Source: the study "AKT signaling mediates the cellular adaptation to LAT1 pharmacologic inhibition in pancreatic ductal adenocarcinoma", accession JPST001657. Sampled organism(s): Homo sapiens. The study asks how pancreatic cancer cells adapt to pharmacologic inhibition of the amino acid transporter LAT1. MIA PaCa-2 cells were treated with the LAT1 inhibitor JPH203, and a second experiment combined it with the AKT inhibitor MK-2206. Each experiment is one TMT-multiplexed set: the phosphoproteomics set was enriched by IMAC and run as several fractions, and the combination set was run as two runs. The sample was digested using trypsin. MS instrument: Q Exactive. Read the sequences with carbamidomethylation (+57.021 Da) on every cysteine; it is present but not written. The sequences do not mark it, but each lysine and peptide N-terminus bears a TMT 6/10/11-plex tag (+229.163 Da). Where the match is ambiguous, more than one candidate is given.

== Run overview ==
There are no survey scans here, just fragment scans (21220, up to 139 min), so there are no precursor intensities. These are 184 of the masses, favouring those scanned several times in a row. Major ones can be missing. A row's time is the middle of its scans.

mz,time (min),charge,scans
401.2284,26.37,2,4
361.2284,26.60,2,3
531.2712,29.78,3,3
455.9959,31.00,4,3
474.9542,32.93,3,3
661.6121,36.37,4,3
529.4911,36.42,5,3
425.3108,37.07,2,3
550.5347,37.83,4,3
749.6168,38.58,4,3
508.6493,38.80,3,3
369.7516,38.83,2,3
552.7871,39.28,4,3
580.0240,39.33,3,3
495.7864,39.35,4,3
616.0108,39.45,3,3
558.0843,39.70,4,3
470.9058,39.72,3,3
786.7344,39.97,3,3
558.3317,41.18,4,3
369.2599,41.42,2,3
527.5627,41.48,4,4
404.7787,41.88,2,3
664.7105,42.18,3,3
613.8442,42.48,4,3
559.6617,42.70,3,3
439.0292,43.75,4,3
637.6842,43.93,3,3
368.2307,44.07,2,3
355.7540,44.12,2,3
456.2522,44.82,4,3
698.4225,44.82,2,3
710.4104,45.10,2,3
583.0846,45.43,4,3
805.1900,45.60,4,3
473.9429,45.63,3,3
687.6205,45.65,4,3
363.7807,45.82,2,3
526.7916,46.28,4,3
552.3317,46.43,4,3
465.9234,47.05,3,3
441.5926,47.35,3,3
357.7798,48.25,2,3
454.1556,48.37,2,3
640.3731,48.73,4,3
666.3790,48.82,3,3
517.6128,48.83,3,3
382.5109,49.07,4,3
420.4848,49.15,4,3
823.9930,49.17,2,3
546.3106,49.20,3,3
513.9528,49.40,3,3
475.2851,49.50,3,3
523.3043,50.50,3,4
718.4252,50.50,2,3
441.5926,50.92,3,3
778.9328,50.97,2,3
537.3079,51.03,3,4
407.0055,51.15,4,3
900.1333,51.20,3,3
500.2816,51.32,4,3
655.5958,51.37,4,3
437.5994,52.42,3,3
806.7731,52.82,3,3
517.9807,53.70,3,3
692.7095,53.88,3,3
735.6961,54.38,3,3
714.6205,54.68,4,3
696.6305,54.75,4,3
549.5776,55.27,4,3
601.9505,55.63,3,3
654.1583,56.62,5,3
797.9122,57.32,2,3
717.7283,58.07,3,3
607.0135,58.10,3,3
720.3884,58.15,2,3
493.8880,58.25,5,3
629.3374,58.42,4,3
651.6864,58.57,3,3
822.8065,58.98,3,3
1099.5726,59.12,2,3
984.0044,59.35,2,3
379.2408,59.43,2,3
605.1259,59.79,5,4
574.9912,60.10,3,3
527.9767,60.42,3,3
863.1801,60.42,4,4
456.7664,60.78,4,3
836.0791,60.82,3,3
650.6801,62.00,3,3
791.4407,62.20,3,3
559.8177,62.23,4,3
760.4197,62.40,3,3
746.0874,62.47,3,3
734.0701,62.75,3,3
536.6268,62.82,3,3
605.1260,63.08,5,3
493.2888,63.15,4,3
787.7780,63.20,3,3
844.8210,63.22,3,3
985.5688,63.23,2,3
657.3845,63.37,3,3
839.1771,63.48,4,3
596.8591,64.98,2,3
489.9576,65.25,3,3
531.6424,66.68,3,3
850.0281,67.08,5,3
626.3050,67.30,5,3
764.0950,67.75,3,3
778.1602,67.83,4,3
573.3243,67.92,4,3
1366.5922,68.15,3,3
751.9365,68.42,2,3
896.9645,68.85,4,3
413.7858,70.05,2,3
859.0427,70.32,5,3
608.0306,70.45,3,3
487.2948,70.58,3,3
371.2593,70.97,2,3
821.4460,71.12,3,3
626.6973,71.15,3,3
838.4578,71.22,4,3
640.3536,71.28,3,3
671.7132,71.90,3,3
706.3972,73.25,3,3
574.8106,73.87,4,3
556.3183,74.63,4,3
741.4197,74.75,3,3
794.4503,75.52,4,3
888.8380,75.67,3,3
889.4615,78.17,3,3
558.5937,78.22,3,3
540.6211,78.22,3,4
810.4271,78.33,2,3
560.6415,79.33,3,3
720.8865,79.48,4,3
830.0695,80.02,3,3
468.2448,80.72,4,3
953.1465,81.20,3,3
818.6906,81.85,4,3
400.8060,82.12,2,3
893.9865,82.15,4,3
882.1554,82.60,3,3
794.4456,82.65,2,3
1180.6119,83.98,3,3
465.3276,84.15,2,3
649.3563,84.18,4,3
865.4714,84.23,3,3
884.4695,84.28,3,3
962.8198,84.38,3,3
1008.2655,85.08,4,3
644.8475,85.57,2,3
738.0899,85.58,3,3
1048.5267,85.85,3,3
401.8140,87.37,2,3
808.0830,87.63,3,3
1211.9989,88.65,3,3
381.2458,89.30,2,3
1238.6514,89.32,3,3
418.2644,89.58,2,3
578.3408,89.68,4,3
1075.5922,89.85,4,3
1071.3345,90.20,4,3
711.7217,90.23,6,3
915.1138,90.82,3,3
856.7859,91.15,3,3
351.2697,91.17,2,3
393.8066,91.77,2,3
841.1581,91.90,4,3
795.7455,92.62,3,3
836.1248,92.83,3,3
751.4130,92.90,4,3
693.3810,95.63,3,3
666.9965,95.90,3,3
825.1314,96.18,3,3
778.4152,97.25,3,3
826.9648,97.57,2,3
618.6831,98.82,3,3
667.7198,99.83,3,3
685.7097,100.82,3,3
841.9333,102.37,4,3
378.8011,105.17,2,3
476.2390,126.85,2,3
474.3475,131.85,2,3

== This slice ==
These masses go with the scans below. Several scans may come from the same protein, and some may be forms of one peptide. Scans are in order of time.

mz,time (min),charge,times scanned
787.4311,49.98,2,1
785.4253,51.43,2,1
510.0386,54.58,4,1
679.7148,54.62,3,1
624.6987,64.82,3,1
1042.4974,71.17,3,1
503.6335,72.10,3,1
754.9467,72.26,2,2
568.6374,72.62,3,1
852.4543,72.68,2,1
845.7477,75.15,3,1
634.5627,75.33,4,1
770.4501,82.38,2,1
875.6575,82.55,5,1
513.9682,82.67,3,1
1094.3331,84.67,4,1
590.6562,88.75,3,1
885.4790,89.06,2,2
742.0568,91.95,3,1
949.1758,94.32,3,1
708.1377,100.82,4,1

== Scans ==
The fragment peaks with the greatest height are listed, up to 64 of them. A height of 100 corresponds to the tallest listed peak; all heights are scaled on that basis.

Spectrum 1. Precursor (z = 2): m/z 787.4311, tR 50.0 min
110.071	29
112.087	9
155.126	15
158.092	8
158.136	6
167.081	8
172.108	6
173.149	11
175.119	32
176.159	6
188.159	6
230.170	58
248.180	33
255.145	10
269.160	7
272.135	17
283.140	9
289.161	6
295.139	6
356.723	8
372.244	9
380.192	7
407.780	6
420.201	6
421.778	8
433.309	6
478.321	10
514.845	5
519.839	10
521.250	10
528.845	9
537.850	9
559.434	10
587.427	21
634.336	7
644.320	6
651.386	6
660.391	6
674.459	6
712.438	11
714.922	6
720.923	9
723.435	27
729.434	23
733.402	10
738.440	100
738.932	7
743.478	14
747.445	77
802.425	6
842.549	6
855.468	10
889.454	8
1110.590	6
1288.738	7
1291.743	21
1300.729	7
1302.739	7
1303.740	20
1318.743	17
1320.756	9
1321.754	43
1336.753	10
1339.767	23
ID: KSS[Phospho]VLTMNR (confidence 99%)
Annotation: 112.087 imm(R-NH3); 158.092 y1-NH3+; 175.119 y1+; 230.170 whole tag; 272.135 y2-NH3+; 289.161 y2+; 420.201 y3+; 421.778 b4-H3PO4++; 478.321 b5-H3PO4++; 521.250 y4+; 528.845 b6-H3PO4++; 559.434 a1+; 587.427 b1+; 634.336 y5+; 651.386 b8-H3PO4++; 674.459 b2+; 733.402 y6+; 738.440 p-H3PO4++; 743.478 b3-H3PO4+; 802.425 y7-H3PO4+; 842.549 b4-H3PO4+; 889.454 y8-H3PO4+

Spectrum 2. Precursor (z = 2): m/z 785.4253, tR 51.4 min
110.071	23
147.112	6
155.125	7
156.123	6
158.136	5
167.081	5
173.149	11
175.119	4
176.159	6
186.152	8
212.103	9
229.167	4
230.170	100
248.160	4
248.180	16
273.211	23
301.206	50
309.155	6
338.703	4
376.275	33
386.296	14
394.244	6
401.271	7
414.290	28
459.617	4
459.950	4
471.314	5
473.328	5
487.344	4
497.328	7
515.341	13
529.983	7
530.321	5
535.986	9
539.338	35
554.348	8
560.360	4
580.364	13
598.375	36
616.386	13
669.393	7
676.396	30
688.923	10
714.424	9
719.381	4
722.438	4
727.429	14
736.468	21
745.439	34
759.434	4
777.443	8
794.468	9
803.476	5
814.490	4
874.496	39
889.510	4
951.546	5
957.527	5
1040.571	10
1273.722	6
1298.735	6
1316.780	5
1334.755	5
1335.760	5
ID: ALTT[Phospho]PTHYK (confidence 98%)
Annotation: 110.071 imm(H); 230.170 whole tag; 273.211 a1+; 301.206 b1+; 376.275 y1+; 386.296 a2+; 414.290 b2+; 487.344 a3+; 497.328 b3-H2O+; 515.341 b3+; 539.338 y2+; 598.375 b4-H3PO4+; 676.396 y3+; 759.434 y4-H2O+; 777.443 y4+; 874.496 y5+; 957.527 y6-H3PO4+

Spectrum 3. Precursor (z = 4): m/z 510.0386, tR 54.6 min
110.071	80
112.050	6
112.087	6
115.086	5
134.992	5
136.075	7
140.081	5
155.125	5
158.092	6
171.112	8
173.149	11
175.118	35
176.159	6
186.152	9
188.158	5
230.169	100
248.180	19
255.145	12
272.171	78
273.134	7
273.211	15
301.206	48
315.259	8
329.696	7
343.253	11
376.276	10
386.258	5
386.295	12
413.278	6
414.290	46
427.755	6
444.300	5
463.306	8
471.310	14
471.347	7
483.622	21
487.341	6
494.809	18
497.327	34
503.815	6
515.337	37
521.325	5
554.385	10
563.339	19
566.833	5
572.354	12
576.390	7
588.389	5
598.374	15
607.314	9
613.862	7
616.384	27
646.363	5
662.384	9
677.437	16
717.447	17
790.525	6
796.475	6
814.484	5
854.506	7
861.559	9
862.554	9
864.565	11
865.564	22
Relative to scan 2, this peptide measures about 467.29 Da heavier. Shared peaks include that scan's b1+, b2+ and b3+.
ID: ALTTPTHYKLT[Phospho]PR (confidence 99%)
Annotation: 110.071 imm(H); 112.087 imm(R-NH3); 136.075 imm(Y); 158.092 y1-NH3+; 175.118 y1+; 230.169 whole tag; 255.145 y2-NH3+; 272.171 y2+; 273.211 a1+; 301.206 b1+; 386.295 a2+; 413.278 y5-H3PO4++; 414.290 b2+; 471.347 int. KL; 487.341 a3+; 494.809 y6-H3PO4++; 497.327 b3-H2O+; 515.337 b3+; 521.325 int. YK; 563.339 y7-H3PO4++; 588.389 a4+; 598.374 b4-H2O+; 613.862 y8-H3PO4++; 616.384 b4+; 662.384 y9-H3PO4++; 796.475 b6-H2O+; 814.484 b6+

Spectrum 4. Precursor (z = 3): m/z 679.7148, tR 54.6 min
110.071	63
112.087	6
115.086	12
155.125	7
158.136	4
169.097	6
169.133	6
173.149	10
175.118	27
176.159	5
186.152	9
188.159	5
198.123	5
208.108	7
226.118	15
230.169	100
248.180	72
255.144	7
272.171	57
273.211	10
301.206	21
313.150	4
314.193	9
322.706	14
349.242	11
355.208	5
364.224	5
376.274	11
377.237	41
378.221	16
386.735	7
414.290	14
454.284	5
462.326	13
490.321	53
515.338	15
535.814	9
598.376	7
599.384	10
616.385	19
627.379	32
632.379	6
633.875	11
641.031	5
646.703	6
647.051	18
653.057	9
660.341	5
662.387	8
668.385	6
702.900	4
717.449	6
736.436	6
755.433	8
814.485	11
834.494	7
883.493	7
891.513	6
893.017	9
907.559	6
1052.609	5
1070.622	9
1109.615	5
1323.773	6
The same neutral mass as scan 3, at another charge and at about the same time. The peaks in common include scan 3's b1+, b2+, b3+, b4+, b6+, y1+ and y2+.
ID: ALTTPTHYKLT[Phospho]PR (confidence 99%)
Annotation: 110.071 imm(H); 112.087 imm(R-NH3); 175.118 y1+; 230.169 whole tag; 255.144 y2-NH3+; 272.171 y2+; 273.211 a1+; 301.206 b1+; 355.208 y3-H3PO4+; 414.290 b2+; 515.338 b3+; 598.376 b4-H2O+; 616.385 b4+; 647.051 p-H3PO4+++; 662.387 y9-H3PO4++; 736.436 b9++; 814.485 b6+; 834.494 b11-H3PO4++; 1323.773 y9-H3PO4+

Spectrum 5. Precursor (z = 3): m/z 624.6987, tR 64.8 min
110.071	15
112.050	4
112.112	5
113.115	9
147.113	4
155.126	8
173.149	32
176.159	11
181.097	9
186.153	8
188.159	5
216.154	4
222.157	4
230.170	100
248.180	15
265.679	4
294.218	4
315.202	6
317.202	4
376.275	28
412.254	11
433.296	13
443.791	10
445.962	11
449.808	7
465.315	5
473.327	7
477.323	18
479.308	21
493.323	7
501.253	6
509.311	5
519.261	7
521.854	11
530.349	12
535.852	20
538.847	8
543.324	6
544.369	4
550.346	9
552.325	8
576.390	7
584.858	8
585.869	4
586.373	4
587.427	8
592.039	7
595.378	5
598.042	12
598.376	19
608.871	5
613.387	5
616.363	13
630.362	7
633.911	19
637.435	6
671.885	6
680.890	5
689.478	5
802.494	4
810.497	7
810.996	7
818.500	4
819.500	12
ID: SS[Phospho]DKLNLVTK (confidence 80%); or S[Phospho]SDKLNLVTK (confidence 5%)
The site of the modification is ambiguous.
Annotation for the first candidate: 230.170 whole tag; 317.202 b1+; 376.275 y1+; 477.323 y2+; 501.253 b3-H3PO4+; 543.324 b6-H3PO4++; 576.390 y3+; 592.039 p-H3PO4+++; 637.435 y7++; 689.478 y4+

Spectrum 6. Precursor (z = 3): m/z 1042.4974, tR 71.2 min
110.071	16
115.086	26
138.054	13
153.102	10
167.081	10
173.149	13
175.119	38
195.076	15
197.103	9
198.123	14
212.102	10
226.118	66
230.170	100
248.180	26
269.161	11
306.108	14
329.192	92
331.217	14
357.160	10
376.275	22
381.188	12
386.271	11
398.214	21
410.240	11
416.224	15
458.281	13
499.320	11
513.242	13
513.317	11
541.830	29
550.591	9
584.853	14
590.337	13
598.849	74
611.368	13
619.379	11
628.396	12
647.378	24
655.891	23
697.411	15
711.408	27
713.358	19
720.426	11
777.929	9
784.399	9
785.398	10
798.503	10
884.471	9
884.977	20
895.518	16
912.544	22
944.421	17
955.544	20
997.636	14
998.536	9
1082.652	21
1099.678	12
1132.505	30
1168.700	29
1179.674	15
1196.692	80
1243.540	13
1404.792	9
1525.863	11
ID: RLELGNLGNPQMSQQTSCASLDS[Phospho]PGR (confidence 95%)
Annotation: 175.119 y1+; 198.123 int. PQ-CO; 212.102 int. NP; 226.118 int. PQ; 230.170 whole tag; 306.108 y5++; 329.192 y3+; 357.160 int. PQM; 386.271 b1+; 398.214 y4-H3PO4+; 513.242 y5-H3PO4+; 513.317 b7++; 541.830 b8++; 590.337 b9-NH3++; 598.849 b9++; 611.368 b3-NH3+; 628.396 b3+; 647.378 b10++; 711.408 b11++; 713.358 y7-H3PO4+; 784.399 y8-H3PO4+; 798.503 b5+; 884.471 b14++; 895.518 b6-NH3+; 912.544 b6+; 944.421 y9-H3PO4+; 1082.652 b8+; 1132.505 y11-H3PO4+; 1168.700 a9+; 1179.674 b9-NH3+; 1196.692 b9+

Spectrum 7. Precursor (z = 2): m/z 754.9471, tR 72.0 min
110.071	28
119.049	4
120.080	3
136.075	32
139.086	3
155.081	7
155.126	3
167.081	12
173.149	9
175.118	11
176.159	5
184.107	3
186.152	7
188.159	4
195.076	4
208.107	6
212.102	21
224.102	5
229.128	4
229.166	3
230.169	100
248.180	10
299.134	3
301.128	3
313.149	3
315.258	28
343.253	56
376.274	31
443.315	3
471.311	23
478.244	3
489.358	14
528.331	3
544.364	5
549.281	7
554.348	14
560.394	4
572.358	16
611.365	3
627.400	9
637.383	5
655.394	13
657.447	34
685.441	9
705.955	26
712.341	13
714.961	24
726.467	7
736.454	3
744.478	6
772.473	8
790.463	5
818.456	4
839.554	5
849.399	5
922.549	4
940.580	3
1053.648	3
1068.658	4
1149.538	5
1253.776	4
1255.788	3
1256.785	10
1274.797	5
ID: LQTLS[Phospho]PALK (confidence 99%)
Annotation: 230.169 whole tag; 315.258 a1+; 343.253 b1+; 376.274 y1+; 443.315 a2+; 471.311 b2+; 489.358 y2+; 544.364 a3+; 554.348 b3-H2O+; 560.394 y3+; 572.358 b3+; 657.447 y4+; 685.441 b4+; 705.955 p-H3PO4++; 726.467 y5-H3PO4+; 839.554 y6-H3PO4+; 922.549 b7-H3PO4+; 1068.658 y8-H3PO4+

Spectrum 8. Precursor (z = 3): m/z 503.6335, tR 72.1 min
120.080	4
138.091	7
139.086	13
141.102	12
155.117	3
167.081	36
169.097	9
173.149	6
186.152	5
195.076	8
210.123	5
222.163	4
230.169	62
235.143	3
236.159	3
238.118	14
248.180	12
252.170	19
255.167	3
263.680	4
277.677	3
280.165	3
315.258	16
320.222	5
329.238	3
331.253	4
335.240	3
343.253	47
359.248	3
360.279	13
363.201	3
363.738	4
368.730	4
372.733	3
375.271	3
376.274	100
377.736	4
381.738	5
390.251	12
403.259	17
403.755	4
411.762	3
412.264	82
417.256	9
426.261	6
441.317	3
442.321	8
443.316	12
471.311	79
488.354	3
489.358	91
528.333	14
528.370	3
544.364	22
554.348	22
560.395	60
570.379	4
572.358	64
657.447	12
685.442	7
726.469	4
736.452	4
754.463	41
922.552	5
Same neutral mass as scan 7, in a different charge state and at about the same time. Recurring here: scan 7's b1+, b2+, b3+, b4+, y1+, y2+, y3+ and y4+.
ID: LQTLS[Phospho]PALK (confidence 99%)
Annotation: 141.102 int. PA-CO; 169.097 int. PA; 230.169 whole tag; 315.258 a1+; 343.253 b1+; 359.248 y1-NH3+; 363.738 y5-H3PO4++; 376.274 y1+; 443.316 a2+; 471.311 b2+; 489.358 y2+; 544.364 a3+; 554.348 b3-H2O+; 560.395 y3+; 572.358 b3+; 657.447 y4+; 685.442 b4+; 726.469 y5-H3PO4+; 754.463 b5-H3PO4+; 922.552 b7-H3PO4+

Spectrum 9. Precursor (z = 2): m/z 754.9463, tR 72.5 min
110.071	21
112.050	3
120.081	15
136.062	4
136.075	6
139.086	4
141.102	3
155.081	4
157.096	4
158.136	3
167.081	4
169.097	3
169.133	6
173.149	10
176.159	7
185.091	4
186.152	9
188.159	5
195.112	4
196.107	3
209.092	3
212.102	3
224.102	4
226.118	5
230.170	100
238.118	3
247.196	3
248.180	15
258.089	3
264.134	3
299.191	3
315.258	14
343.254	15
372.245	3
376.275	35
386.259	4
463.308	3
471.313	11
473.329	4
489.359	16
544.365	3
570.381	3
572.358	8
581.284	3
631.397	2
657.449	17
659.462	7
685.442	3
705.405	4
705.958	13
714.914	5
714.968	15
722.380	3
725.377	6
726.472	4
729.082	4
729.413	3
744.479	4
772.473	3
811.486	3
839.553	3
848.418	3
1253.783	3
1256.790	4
Same neutral mass as scan 8, at another charge and at about the same time. Shared peaks include that scan's b1+, b2+, b3+, b4+, y1+, y2+ and y4+.
ID: LQTLS[Phospho]PALK (confidence 99%)
Annotation: 230.170 whole tag; 315.258 a1+; 343.254 b1+; 376.275 y1+; 471.313 b2+; 489.359 y2+; 544.365 a3+; 572.358 b3+; 657.449 y4+; 685.442 b4+; 705.958 p-H3PO4++; 726.472 y5-H3PO4+; 839.553 y6-H3PO4+

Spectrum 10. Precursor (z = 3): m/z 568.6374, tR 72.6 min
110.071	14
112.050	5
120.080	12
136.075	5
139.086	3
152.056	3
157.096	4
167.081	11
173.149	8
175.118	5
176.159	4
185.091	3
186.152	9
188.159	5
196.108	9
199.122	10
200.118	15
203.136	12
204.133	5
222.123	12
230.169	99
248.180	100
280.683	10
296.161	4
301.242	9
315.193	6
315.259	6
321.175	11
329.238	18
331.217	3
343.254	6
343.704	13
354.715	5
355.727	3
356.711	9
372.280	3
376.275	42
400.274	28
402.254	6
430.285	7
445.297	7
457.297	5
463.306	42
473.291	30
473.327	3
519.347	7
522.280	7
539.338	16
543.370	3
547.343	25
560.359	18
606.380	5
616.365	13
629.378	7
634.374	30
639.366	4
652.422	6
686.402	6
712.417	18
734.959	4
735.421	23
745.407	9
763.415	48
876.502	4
ID: VAFSEITS[Phospho]PSK (confidence 95%)
Annotation: 120.080 imm(F); 230.169 whole tag; 280.683 y3++; 301.242 a1+; 315.193 y4-H3PO4++; 329.238 b1+; 372.280 a2+; 376.275 y1+; 400.274 b2+; 445.297 y2-H2O+; 463.306 y2+; 519.347 a3+; 547.343 b3+; 560.359 y3+; 606.380 a4+; 616.365 b4-H2O+; 629.378 y4-H3PO4+; 634.374 b4+; 735.421 a5+; 745.407 b5-H2O+; 763.415 b5+; 876.502 b6+

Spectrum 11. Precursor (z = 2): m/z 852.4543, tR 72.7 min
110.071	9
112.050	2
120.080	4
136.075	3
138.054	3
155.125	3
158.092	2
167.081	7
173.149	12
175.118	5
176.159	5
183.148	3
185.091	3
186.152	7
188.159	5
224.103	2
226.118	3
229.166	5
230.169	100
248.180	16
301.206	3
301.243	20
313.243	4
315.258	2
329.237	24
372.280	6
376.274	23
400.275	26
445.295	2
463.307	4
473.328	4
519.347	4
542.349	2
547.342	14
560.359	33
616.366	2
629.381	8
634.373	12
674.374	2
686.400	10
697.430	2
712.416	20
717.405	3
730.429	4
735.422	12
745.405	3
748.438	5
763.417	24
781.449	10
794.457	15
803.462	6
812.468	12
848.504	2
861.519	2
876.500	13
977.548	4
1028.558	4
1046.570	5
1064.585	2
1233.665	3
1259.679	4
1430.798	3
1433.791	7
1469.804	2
Same neutral mass as scan 10, in a different charge state and at about the same time. Recurring here: that scan's b2+, b3+, b4+, b5+, b6+, y1+, y2+ and y3+.
ID: VAFSEITS[Phospho]PSK (confidence 99%)
Annotation: 120.080 imm(F); 167.081 int. PS-H2O; 185.091 int. PS; 230.169 whole tag; 301.243 a1+; 329.237 b1+; 372.280 a2+; 376.274 y1+; 400.275 b2+; 445.295 y2-H2O+; 463.307 y2+; 519.347 a3+; 542.349 y3-H2O+; 547.342 b3+; 560.359 y3+; 616.366 b4-H2O+; 629.381 y4-H3PO4+; 634.373 b4+; 730.429 y5-H3PO4+; 735.422 a5+; 745.405 b5-H2O+; 763.417 b5+; 803.462 p-H3PO4++; 848.504 a6+; 876.500 b6+; 977.548 b7+; 1046.570 b8-H3PO4+

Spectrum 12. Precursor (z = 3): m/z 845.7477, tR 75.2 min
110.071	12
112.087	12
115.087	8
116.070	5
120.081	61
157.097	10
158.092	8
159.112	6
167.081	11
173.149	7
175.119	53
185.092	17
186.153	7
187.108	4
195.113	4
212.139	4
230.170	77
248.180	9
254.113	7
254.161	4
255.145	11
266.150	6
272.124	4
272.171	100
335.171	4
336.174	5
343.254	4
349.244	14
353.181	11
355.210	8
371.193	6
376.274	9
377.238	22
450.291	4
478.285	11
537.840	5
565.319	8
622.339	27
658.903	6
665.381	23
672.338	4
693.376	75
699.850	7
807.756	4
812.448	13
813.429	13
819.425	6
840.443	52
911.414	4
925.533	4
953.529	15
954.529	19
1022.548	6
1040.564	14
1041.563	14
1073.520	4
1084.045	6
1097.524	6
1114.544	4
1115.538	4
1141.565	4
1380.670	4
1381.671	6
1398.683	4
ID: FTSGAFLSPSVSVQECRT[Phospho]PR (confidence 98%)
Annotation: 112.087 imm(R-NH3); 120.081 imm(F); 157.097 int. SP-CO; 158.092 y1-NH3+; 159.112 int. SV-CO; 167.081 int. SP-H2O; 175.119 y1+; 185.092 int. SP; 187.108 int. SV; 230.170 whole tag; 254.113 int. SPS-H2O; 254.161 y2-H2O+; 255.145 y2-NH3+; 272.124 int. SPS; 272.171 y2+; 336.174 y5-H3PO4++; 349.244 a1+; 355.210 y3-H3PO4+; 371.193 int. SPSV; 377.238 b1+; 450.291 a2+; 478.285 b2+; 565.319 b3+; 622.339 b4+; 665.381 a5+; 693.376 b5+; 812.448 a6+; 840.443 b6+; 925.533 a7+; 953.529 b7+; 1022.548 b8-H2O+; 1040.564 b8+; 1041.563 b8+ isotope; 1114.544 y9-H3PO4+; 1115.538 y9-H3PO4+ isotope

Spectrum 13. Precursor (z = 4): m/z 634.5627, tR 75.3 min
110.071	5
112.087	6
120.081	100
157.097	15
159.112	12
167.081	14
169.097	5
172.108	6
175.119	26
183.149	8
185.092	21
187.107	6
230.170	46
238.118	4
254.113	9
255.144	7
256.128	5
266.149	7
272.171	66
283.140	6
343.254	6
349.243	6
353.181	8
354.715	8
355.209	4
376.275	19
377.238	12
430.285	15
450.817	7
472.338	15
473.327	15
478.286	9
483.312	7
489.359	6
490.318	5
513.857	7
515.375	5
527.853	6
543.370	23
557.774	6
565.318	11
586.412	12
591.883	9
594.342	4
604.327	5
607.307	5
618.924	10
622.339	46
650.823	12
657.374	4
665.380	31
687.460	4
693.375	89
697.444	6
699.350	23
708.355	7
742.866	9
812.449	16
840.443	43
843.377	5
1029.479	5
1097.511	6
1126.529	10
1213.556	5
The same neutral mass as scan 12, in a different charge state and at about the same time. The peaks in common include that scan's b1+, b2+, b3+, b4+, b5+, b6+, y1+ and y2+.
ID: FTSGAFLSPSVSVQECRT[Phospho]PR (confidence 98%)
Annotation: 112.087 imm(R-NH3); 120.081 imm(F); 157.097 int. SP-CO; 159.112 int. SV-CO; 167.081 int. SP-H2O; 169.097 int. SV-H2O; 175.119 y1+; 185.092 int. SP; 187.107 int. SV; 230.170 whole tag; 255.144 y2-NH3+; 272.171 y2+; 349.243 a1+; 355.209 y3-H3PO4+; 377.238 b1+; 478.286 b2+; 557.774 y9-H3PO4++; 565.318 b3+; 594.342 a4+; 604.327 b4-H2O+; 607.307 y10-H3PO4++; 622.339 b4+; 650.823 y11-H3PO4++; 665.380 a5+; 693.375 b5+; 699.350 y12-H3PO4++; 742.866 y13-H3PO4++; 812.449 a6+; 840.443 b6+; 1029.479 y18++

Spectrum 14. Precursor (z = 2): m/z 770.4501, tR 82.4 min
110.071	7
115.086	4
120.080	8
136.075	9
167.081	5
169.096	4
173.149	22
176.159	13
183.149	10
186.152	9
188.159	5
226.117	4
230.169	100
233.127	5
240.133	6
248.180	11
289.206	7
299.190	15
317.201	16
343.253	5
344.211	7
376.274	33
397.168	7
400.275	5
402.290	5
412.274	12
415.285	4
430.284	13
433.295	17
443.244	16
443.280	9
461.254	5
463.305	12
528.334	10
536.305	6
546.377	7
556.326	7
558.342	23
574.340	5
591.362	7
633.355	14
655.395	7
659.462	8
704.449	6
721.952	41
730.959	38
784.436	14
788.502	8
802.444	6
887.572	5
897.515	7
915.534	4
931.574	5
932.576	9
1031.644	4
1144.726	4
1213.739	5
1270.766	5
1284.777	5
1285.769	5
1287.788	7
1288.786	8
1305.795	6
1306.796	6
ID: S[Phospho]LVGGLLQSK (confidence 90%)
Annotation: 230.169 whole tag; 376.274 y1+; 397.168 b1+; 412.274 b2-H3PO4+; 463.305 y2+; 574.340 y3-NH3+; 591.362 y3+; 704.449 y4+; 931.574 y7+

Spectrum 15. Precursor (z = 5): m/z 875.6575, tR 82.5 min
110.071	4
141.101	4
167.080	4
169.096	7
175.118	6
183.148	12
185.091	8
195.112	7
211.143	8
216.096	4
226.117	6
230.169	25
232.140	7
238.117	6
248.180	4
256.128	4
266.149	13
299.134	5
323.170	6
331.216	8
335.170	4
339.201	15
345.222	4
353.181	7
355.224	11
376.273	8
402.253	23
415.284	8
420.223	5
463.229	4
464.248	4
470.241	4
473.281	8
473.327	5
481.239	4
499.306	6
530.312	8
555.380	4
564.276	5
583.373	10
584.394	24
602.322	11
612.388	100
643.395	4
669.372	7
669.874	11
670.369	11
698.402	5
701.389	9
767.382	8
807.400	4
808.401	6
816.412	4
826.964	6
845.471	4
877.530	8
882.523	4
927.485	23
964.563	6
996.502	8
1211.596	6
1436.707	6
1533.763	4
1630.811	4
ID: TAPLPPASQTTPLQMALNGKPAPPPQSQS[Phospho]PEVEQLGR as its M+2 isotope (confidence 80%); or TAPLPPASQTTPLQMALN[Deamidated]GKPAPPPQS[Phospho]QSPEVEQLGR as its M+1 isotope (confidence 10%)
Annotation for the first candidate: 141.101 int. AP-CO; 169.096 int. AP; 175.118 y1+; 183.148 int. PL-CO; 195.112 int. PP; 211.143 int. PL; 216.096 int. SQ; 226.117 int. PQ; 230.169 whole tag; 232.140 y2+; 238.117 int. PAS-H2O; 256.128 int. PAS; 266.149 int. PPA; 323.170 int. PPQ; 331.216 b1+; 339.201 int. PLQ; 345.222 y3+; 353.181 int. PPAS; 402.253 b2+; 415.284 int. GK; 420.223 int. PPPQ; 464.248 y8++; 470.241 int. PLQM; 473.281 y4+; 481.239 int. PPASQ; 499.306 b3+; 583.373 int. GKPA; 584.394 a4+; 602.322 y5+; 612.388 b4+; 701.389 y6+; 767.382 y14-H3PO4++; 877.530 b7+; 927.485 y8+; 964.563 b8+; 996.502 y9-H3PO4+; 1211.596 y11-H3PO4+; 1436.707 y13-H3PO4+; 1533.763 y14-H3PO4+; 1630.811 y15-H3PO4+

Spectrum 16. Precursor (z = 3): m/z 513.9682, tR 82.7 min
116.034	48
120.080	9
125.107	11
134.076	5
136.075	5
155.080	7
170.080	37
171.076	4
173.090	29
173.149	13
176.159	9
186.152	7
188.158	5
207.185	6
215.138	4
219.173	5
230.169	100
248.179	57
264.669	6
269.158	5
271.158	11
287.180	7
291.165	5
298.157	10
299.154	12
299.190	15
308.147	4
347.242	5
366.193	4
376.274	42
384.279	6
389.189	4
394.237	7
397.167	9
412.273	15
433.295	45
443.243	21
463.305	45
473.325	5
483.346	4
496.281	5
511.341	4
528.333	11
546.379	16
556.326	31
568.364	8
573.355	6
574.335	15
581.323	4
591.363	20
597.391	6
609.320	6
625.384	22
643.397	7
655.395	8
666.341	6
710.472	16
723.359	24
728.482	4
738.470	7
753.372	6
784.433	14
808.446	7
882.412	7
Same neutral mass as scan 14, in a different charge state and at about the same time. The peaks in common include that scan's b1+, y1+, y2+ and y3+.
ID: S[Phospho]LVGGLLQSK (confidence 99%)
Annotation: 230.169 whole tag; 287.180 y3-H2O++; 376.274 y1+; 397.167 b1+; 412.273 b2-H3PO4+; 463.305 y2+; 511.341 b3-H3PO4+; 568.364 b4-H3PO4+; 573.355 y3-H2O+; 574.335 y3-NH3+; 581.323 a3+; 591.363 y3+; 609.320 b3+; 625.384 b5-H3PO4+; 666.341 b4+; 723.359 b5+; 738.470 b6-H3PO4+

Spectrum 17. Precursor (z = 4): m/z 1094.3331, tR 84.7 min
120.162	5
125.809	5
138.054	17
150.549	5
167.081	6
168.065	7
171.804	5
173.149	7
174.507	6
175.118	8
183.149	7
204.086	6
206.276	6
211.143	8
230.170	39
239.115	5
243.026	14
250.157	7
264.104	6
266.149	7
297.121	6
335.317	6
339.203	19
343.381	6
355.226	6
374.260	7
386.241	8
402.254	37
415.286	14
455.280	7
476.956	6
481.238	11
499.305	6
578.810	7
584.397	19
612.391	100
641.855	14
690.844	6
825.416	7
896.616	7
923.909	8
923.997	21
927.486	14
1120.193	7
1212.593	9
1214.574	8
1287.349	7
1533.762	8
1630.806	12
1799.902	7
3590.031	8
ID: TAPLPPASQTTPLQMALNGKPAPPPQSQS[Phospho]PEVEQLGR as its M+2 isotope (confidence 50%); or TAPLPPASQTTPLQMALNGKPAPPPQS[Phospho]QSPEVEQLGR as its M+2 isotope (confidence 10%); or none of these (confidence 40%)
The site of the modification is ambiguous.
Annotation for the first candidate: 175.118 y1+; 230.170 whole tag; 266.149 int. PPA; 339.203 int. PLQ; 374.260 a2+; 402.254 b2+; 481.238 int. PPASQ; 499.305 b3+; 584.397 a4+; 612.391 b4+; 927.486 y8+; 1533.762 y14-H3PO4+; 1630.806 y15-H3PO4+

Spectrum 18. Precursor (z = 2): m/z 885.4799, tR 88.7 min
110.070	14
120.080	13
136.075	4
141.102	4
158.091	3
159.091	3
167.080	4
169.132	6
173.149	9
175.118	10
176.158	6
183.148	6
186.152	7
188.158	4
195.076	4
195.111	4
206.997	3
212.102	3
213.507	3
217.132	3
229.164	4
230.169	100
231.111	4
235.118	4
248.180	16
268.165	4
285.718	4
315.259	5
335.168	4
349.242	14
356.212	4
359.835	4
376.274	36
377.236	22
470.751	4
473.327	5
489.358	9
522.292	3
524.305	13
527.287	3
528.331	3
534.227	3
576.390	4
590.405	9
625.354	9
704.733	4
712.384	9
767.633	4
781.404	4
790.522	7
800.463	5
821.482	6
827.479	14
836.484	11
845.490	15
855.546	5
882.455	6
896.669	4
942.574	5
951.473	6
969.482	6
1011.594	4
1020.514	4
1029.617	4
ID: FFTSS[Phospho]TSLTLK (confidence 65%); or FFTSST[Phospho]SLTLK (confidence 30%)
The site of the modification is ambiguous.
Annotation for the first candidate: 120.080 imm(F); 230.169 whole tag; 349.242 a1+; 376.274 y1+; 377.236 b1+; 489.358 y2+; 524.305 b2+; 590.405 y3+; 625.354 b3+; 712.384 b4+; 781.404 b5-H3PO4+; 790.522 y5+; 836.484 p-H3PO4++; 882.455 b6-H3PO4+; 969.482 b7-H3PO4+

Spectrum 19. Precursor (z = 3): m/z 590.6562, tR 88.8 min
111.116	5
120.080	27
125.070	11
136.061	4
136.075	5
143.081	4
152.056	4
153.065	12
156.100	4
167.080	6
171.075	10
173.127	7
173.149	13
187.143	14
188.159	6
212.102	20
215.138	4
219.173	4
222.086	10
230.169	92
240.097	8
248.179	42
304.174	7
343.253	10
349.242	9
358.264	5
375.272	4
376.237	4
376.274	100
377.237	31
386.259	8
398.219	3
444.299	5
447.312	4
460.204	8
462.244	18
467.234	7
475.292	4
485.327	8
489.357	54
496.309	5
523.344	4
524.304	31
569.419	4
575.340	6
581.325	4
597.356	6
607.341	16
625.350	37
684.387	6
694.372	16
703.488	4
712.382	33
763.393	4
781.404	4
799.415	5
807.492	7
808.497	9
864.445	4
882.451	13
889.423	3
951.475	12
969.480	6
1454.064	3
ID: FFTSSTS[Phospho]LTLK (confidence 50%); or FFTSST[Phospho]SLTLK (confidence 45%)
The site of the modification is ambiguous.
Annotation for the first candidate: 120.080 imm(F); 187.143 int. LT-CO; 215.138 int. LT; 230.169 whole tag; 349.242 a1+; 358.264 y1-H2O+; 376.274 y1+; 377.237 b1+; 489.357 y2+; 496.309 a2+; 524.304 b2+; 597.356 a3+; 607.341 b3-H2O+; 625.350 b3+; 684.387 a4+; 694.372 b4-H2O+; 703.488 y4+; 712.382 b4+; 781.404 b5-H2O+; 799.415 b5+; 882.451 b6-H2O+; 969.480 b7-H3PO4+

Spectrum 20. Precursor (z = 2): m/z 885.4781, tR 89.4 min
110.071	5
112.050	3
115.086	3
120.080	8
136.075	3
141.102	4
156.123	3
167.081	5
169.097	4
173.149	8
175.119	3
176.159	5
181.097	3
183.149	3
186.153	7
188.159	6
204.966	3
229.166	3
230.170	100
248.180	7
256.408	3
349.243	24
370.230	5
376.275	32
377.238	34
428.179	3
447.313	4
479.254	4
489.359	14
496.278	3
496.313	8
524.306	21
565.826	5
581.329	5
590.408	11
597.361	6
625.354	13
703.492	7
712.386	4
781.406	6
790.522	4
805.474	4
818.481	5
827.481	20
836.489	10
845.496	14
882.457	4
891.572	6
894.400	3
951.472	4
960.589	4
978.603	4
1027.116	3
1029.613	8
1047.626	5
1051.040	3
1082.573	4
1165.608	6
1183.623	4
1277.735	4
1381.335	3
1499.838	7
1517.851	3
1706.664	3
ID: FFTSS[Phospho]TSLTLK (confidence 85%); or FFTS[Phospho]STSLTLK (confidence 10%)
The site of the modification is ambiguous.
Annotation for the first candidate: 120.080 imm(F); 230.170 whole tag; 349.243 a1+; 376.275 y1+; 377.238 b1+; 489.359 y2+; 496.313 a2+; 524.306 b2+; 590.408 y3+; 597.361 a3+; 625.354 b3+; 703.492 y4+; 712.386 b4+; 781.406 b5-H3PO4+; 790.522 y5+; 836.489 p-H3PO4++; 882.457 b6-H3PO4+; 891.572 y6+; 960.589 y7-H3PO4+; 1047.626 y8-H3PO4+; 1082.573 b8-H3PO4+; 1183.623 b9-H3PO4+

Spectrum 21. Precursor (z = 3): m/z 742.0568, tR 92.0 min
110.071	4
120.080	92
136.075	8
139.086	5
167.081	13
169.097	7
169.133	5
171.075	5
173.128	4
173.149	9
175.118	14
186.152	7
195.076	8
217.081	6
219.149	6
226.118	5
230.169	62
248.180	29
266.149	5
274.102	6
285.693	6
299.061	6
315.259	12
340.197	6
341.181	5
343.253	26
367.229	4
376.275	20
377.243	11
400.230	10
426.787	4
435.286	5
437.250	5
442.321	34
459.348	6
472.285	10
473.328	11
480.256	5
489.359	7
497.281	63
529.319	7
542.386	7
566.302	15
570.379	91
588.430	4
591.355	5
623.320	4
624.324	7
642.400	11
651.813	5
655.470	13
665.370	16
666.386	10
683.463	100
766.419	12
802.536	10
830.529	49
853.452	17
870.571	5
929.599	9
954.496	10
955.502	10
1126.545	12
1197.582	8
ID: LVQLFVAGDTSTVS[Phospho]PPAGR (confidence 99%)
Annotation: 120.080 imm(F); 169.097 int. PA; 175.118 y1+; 217.081 int. DT; 226.118 int. PAG; 230.169 whole tag; 266.149 int. PPA; 274.102 int. GDT; 315.259 a1+; 343.253 b1+; 400.230 y4+; 442.321 b2+; 480.256 y5-NH3+; 497.281 y5+; 542.386 a3+; 566.302 y6-H3PO4+; 570.379 b3+; 655.470 a4+; 665.370 y7-H3PO4+; 683.463 b4+; 766.419 y8-H3PO4+; 802.536 a5+; 830.529 b5+; 853.452 y9-H3PO4+; 929.599 b6+; 954.496 y10-H3PO4+; 955.502 y10-H3PO4+ isotope; 1126.545 y12-H3PO4+; 1197.582 y13-H3PO4+

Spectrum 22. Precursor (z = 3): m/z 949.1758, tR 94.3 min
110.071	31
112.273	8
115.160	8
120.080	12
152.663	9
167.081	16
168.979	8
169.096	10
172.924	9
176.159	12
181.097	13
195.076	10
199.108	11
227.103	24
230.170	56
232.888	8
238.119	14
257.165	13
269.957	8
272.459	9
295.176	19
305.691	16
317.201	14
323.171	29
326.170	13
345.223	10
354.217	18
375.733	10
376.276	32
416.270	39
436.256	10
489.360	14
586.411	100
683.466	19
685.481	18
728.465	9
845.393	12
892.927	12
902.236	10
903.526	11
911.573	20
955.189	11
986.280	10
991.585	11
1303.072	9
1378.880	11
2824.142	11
ID: SVPPPLT[Phospho]SVFTM[Oxidation]PSPAPEVPLK (confidence 45%); or SVPPPLTS[Phospho]VFTM[Oxidation]PSPAPEVPLK (confidence 25%); or SVPPPLTSVFTM[Oxidation]PS[Phospho]PAPEVPLK (confidence 15%); or none of these (confidence 15%)
The site of the modification is ambiguous.
Annotation for the first candidate: 120.080 imm(F); 230.170 whole tag; 317.201 b1+; 326.170 int. PEV; 376.276 y1+; 416.270 b2+; 489.360 y2+; 586.411 y3+; 685.481 y4+; 911.573 y6+

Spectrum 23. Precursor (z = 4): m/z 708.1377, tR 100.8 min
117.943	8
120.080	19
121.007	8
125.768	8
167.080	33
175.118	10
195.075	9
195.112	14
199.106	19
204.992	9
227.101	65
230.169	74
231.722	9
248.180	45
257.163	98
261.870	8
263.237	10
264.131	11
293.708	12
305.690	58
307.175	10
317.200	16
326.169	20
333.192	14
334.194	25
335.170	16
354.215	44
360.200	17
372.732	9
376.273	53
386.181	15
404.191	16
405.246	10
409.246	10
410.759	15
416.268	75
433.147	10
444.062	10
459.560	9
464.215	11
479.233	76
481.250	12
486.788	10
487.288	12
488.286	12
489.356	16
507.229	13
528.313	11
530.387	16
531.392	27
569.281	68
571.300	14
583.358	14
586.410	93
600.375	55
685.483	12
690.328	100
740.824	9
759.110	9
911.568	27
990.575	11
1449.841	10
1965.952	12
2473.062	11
ID: SVPPPLT[Phospho]SVFTMPSPAPEVPLK (confidence 50%); or SVPPPLTS[Phospho]VFTMPSPAPEVPLK (confidence 20%); or SVPPPLTSVFTMPS[Phospho]PAPEVPLK (confidence 10%); or none of these (confidence 20%)
The site of the modification is ambiguous.
Annotation for the first candidate: 120.080 imm(F); 230.169 whole tag; 293.708 y3++; 317.200 b1+; 326.169 int. PEV; 376.273 y1+; 405.246 int. PPPL; 416.268 b2+; 489.356 y2+; 586.410 y3+; 685.483 y4+; 911.568 y6+; 990.575 b8-H3PO4+

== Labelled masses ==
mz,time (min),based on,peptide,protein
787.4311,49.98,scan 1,KSS[Phospho]VLTMNR,ORC1
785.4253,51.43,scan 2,ALTT[Phospho]PTHYK,NUP98
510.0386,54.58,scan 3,ALTTPTHYKLT[Phospho]PR,NUP98
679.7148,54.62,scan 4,ALTTPTHYKLT[Phospho]PR,NUP98
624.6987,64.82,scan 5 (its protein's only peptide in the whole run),SS[Phospho]DKLNLVTK (site uncertain),WDR20 (rests on one peptide)
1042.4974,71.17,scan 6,RLELGNLGNPQMSQQTSCASLDS[Phospho]PGR,ORC1
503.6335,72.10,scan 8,LQTLS[Phospho]PALK,ORC1
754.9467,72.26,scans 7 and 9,LQTLS[Phospho]PALK,ORC1
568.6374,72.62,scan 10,VAFSEITS[Phospho]PSK,ORC1
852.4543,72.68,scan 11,VAFSEITS[Phospho]PSK,ORC1
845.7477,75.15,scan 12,FTSGAFLSPSVSVQECRT[Phospho]PR,NUP98
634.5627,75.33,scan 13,FTSGAFLSPSVSVQECRT[Phospho]PR,NUP98
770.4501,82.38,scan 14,S[Phospho]LVGGLLQSK,NUP98
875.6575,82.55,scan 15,TAPLPPASQTTPLQMALNGKPAPPPQSQS[Phospho]PEVEQLGR as its M+2 isotope (modification uncertain),NUP98
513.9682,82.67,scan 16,S[Phospho]LVGGLLQSK,NUP98
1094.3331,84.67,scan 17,TAPLPPASQTTPLQMALNGKPAPPPQSQS[Phospho]PEVEQLGR as its M+2 isotope (uncertain),"NUP98, if the peptide is right"
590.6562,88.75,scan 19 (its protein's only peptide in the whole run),FFTSSTS[Phospho]LTLK (site uncertain),NUP88 (rests on one peptide)
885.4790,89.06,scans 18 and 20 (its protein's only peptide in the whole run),FFTSS[Phospho]TSLTLK (site uncertain),NUP88 (rests on one peptide)
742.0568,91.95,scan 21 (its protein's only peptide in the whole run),LVQLFVAGDTSTVS[Phospho]PPAGR,FANCA (rests on one peptide)
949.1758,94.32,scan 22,SVPPPLT[Phospho]SVFTM[Oxidation]PSPAPEVPLK (site uncertain),NUP98
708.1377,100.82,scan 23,SVPPPLT[Phospho]SVFTMPSPAPEVPLK (site uncertain),NUP98

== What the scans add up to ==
- Scans 1, 6, 7, 8, 9, 10 and 11: 4 peptides of Origin recognition complex subunit 1 (ORC1, Q13415). These scans cover residues 236-261, 266-276, 283-291 and 382-390 of its 861 residues.
- Scans 2, 3, 4, 12, 13, 14, 15, 16, 22 and 23: 6 peptides of Nuclear pore complex protein Nup98-Nup96 (NUP98, P52948). These scans cover residues 543-555, 906-942, 1043-1072 and 1086-1107 of its 1817 residues. Scan 17 may belong here too.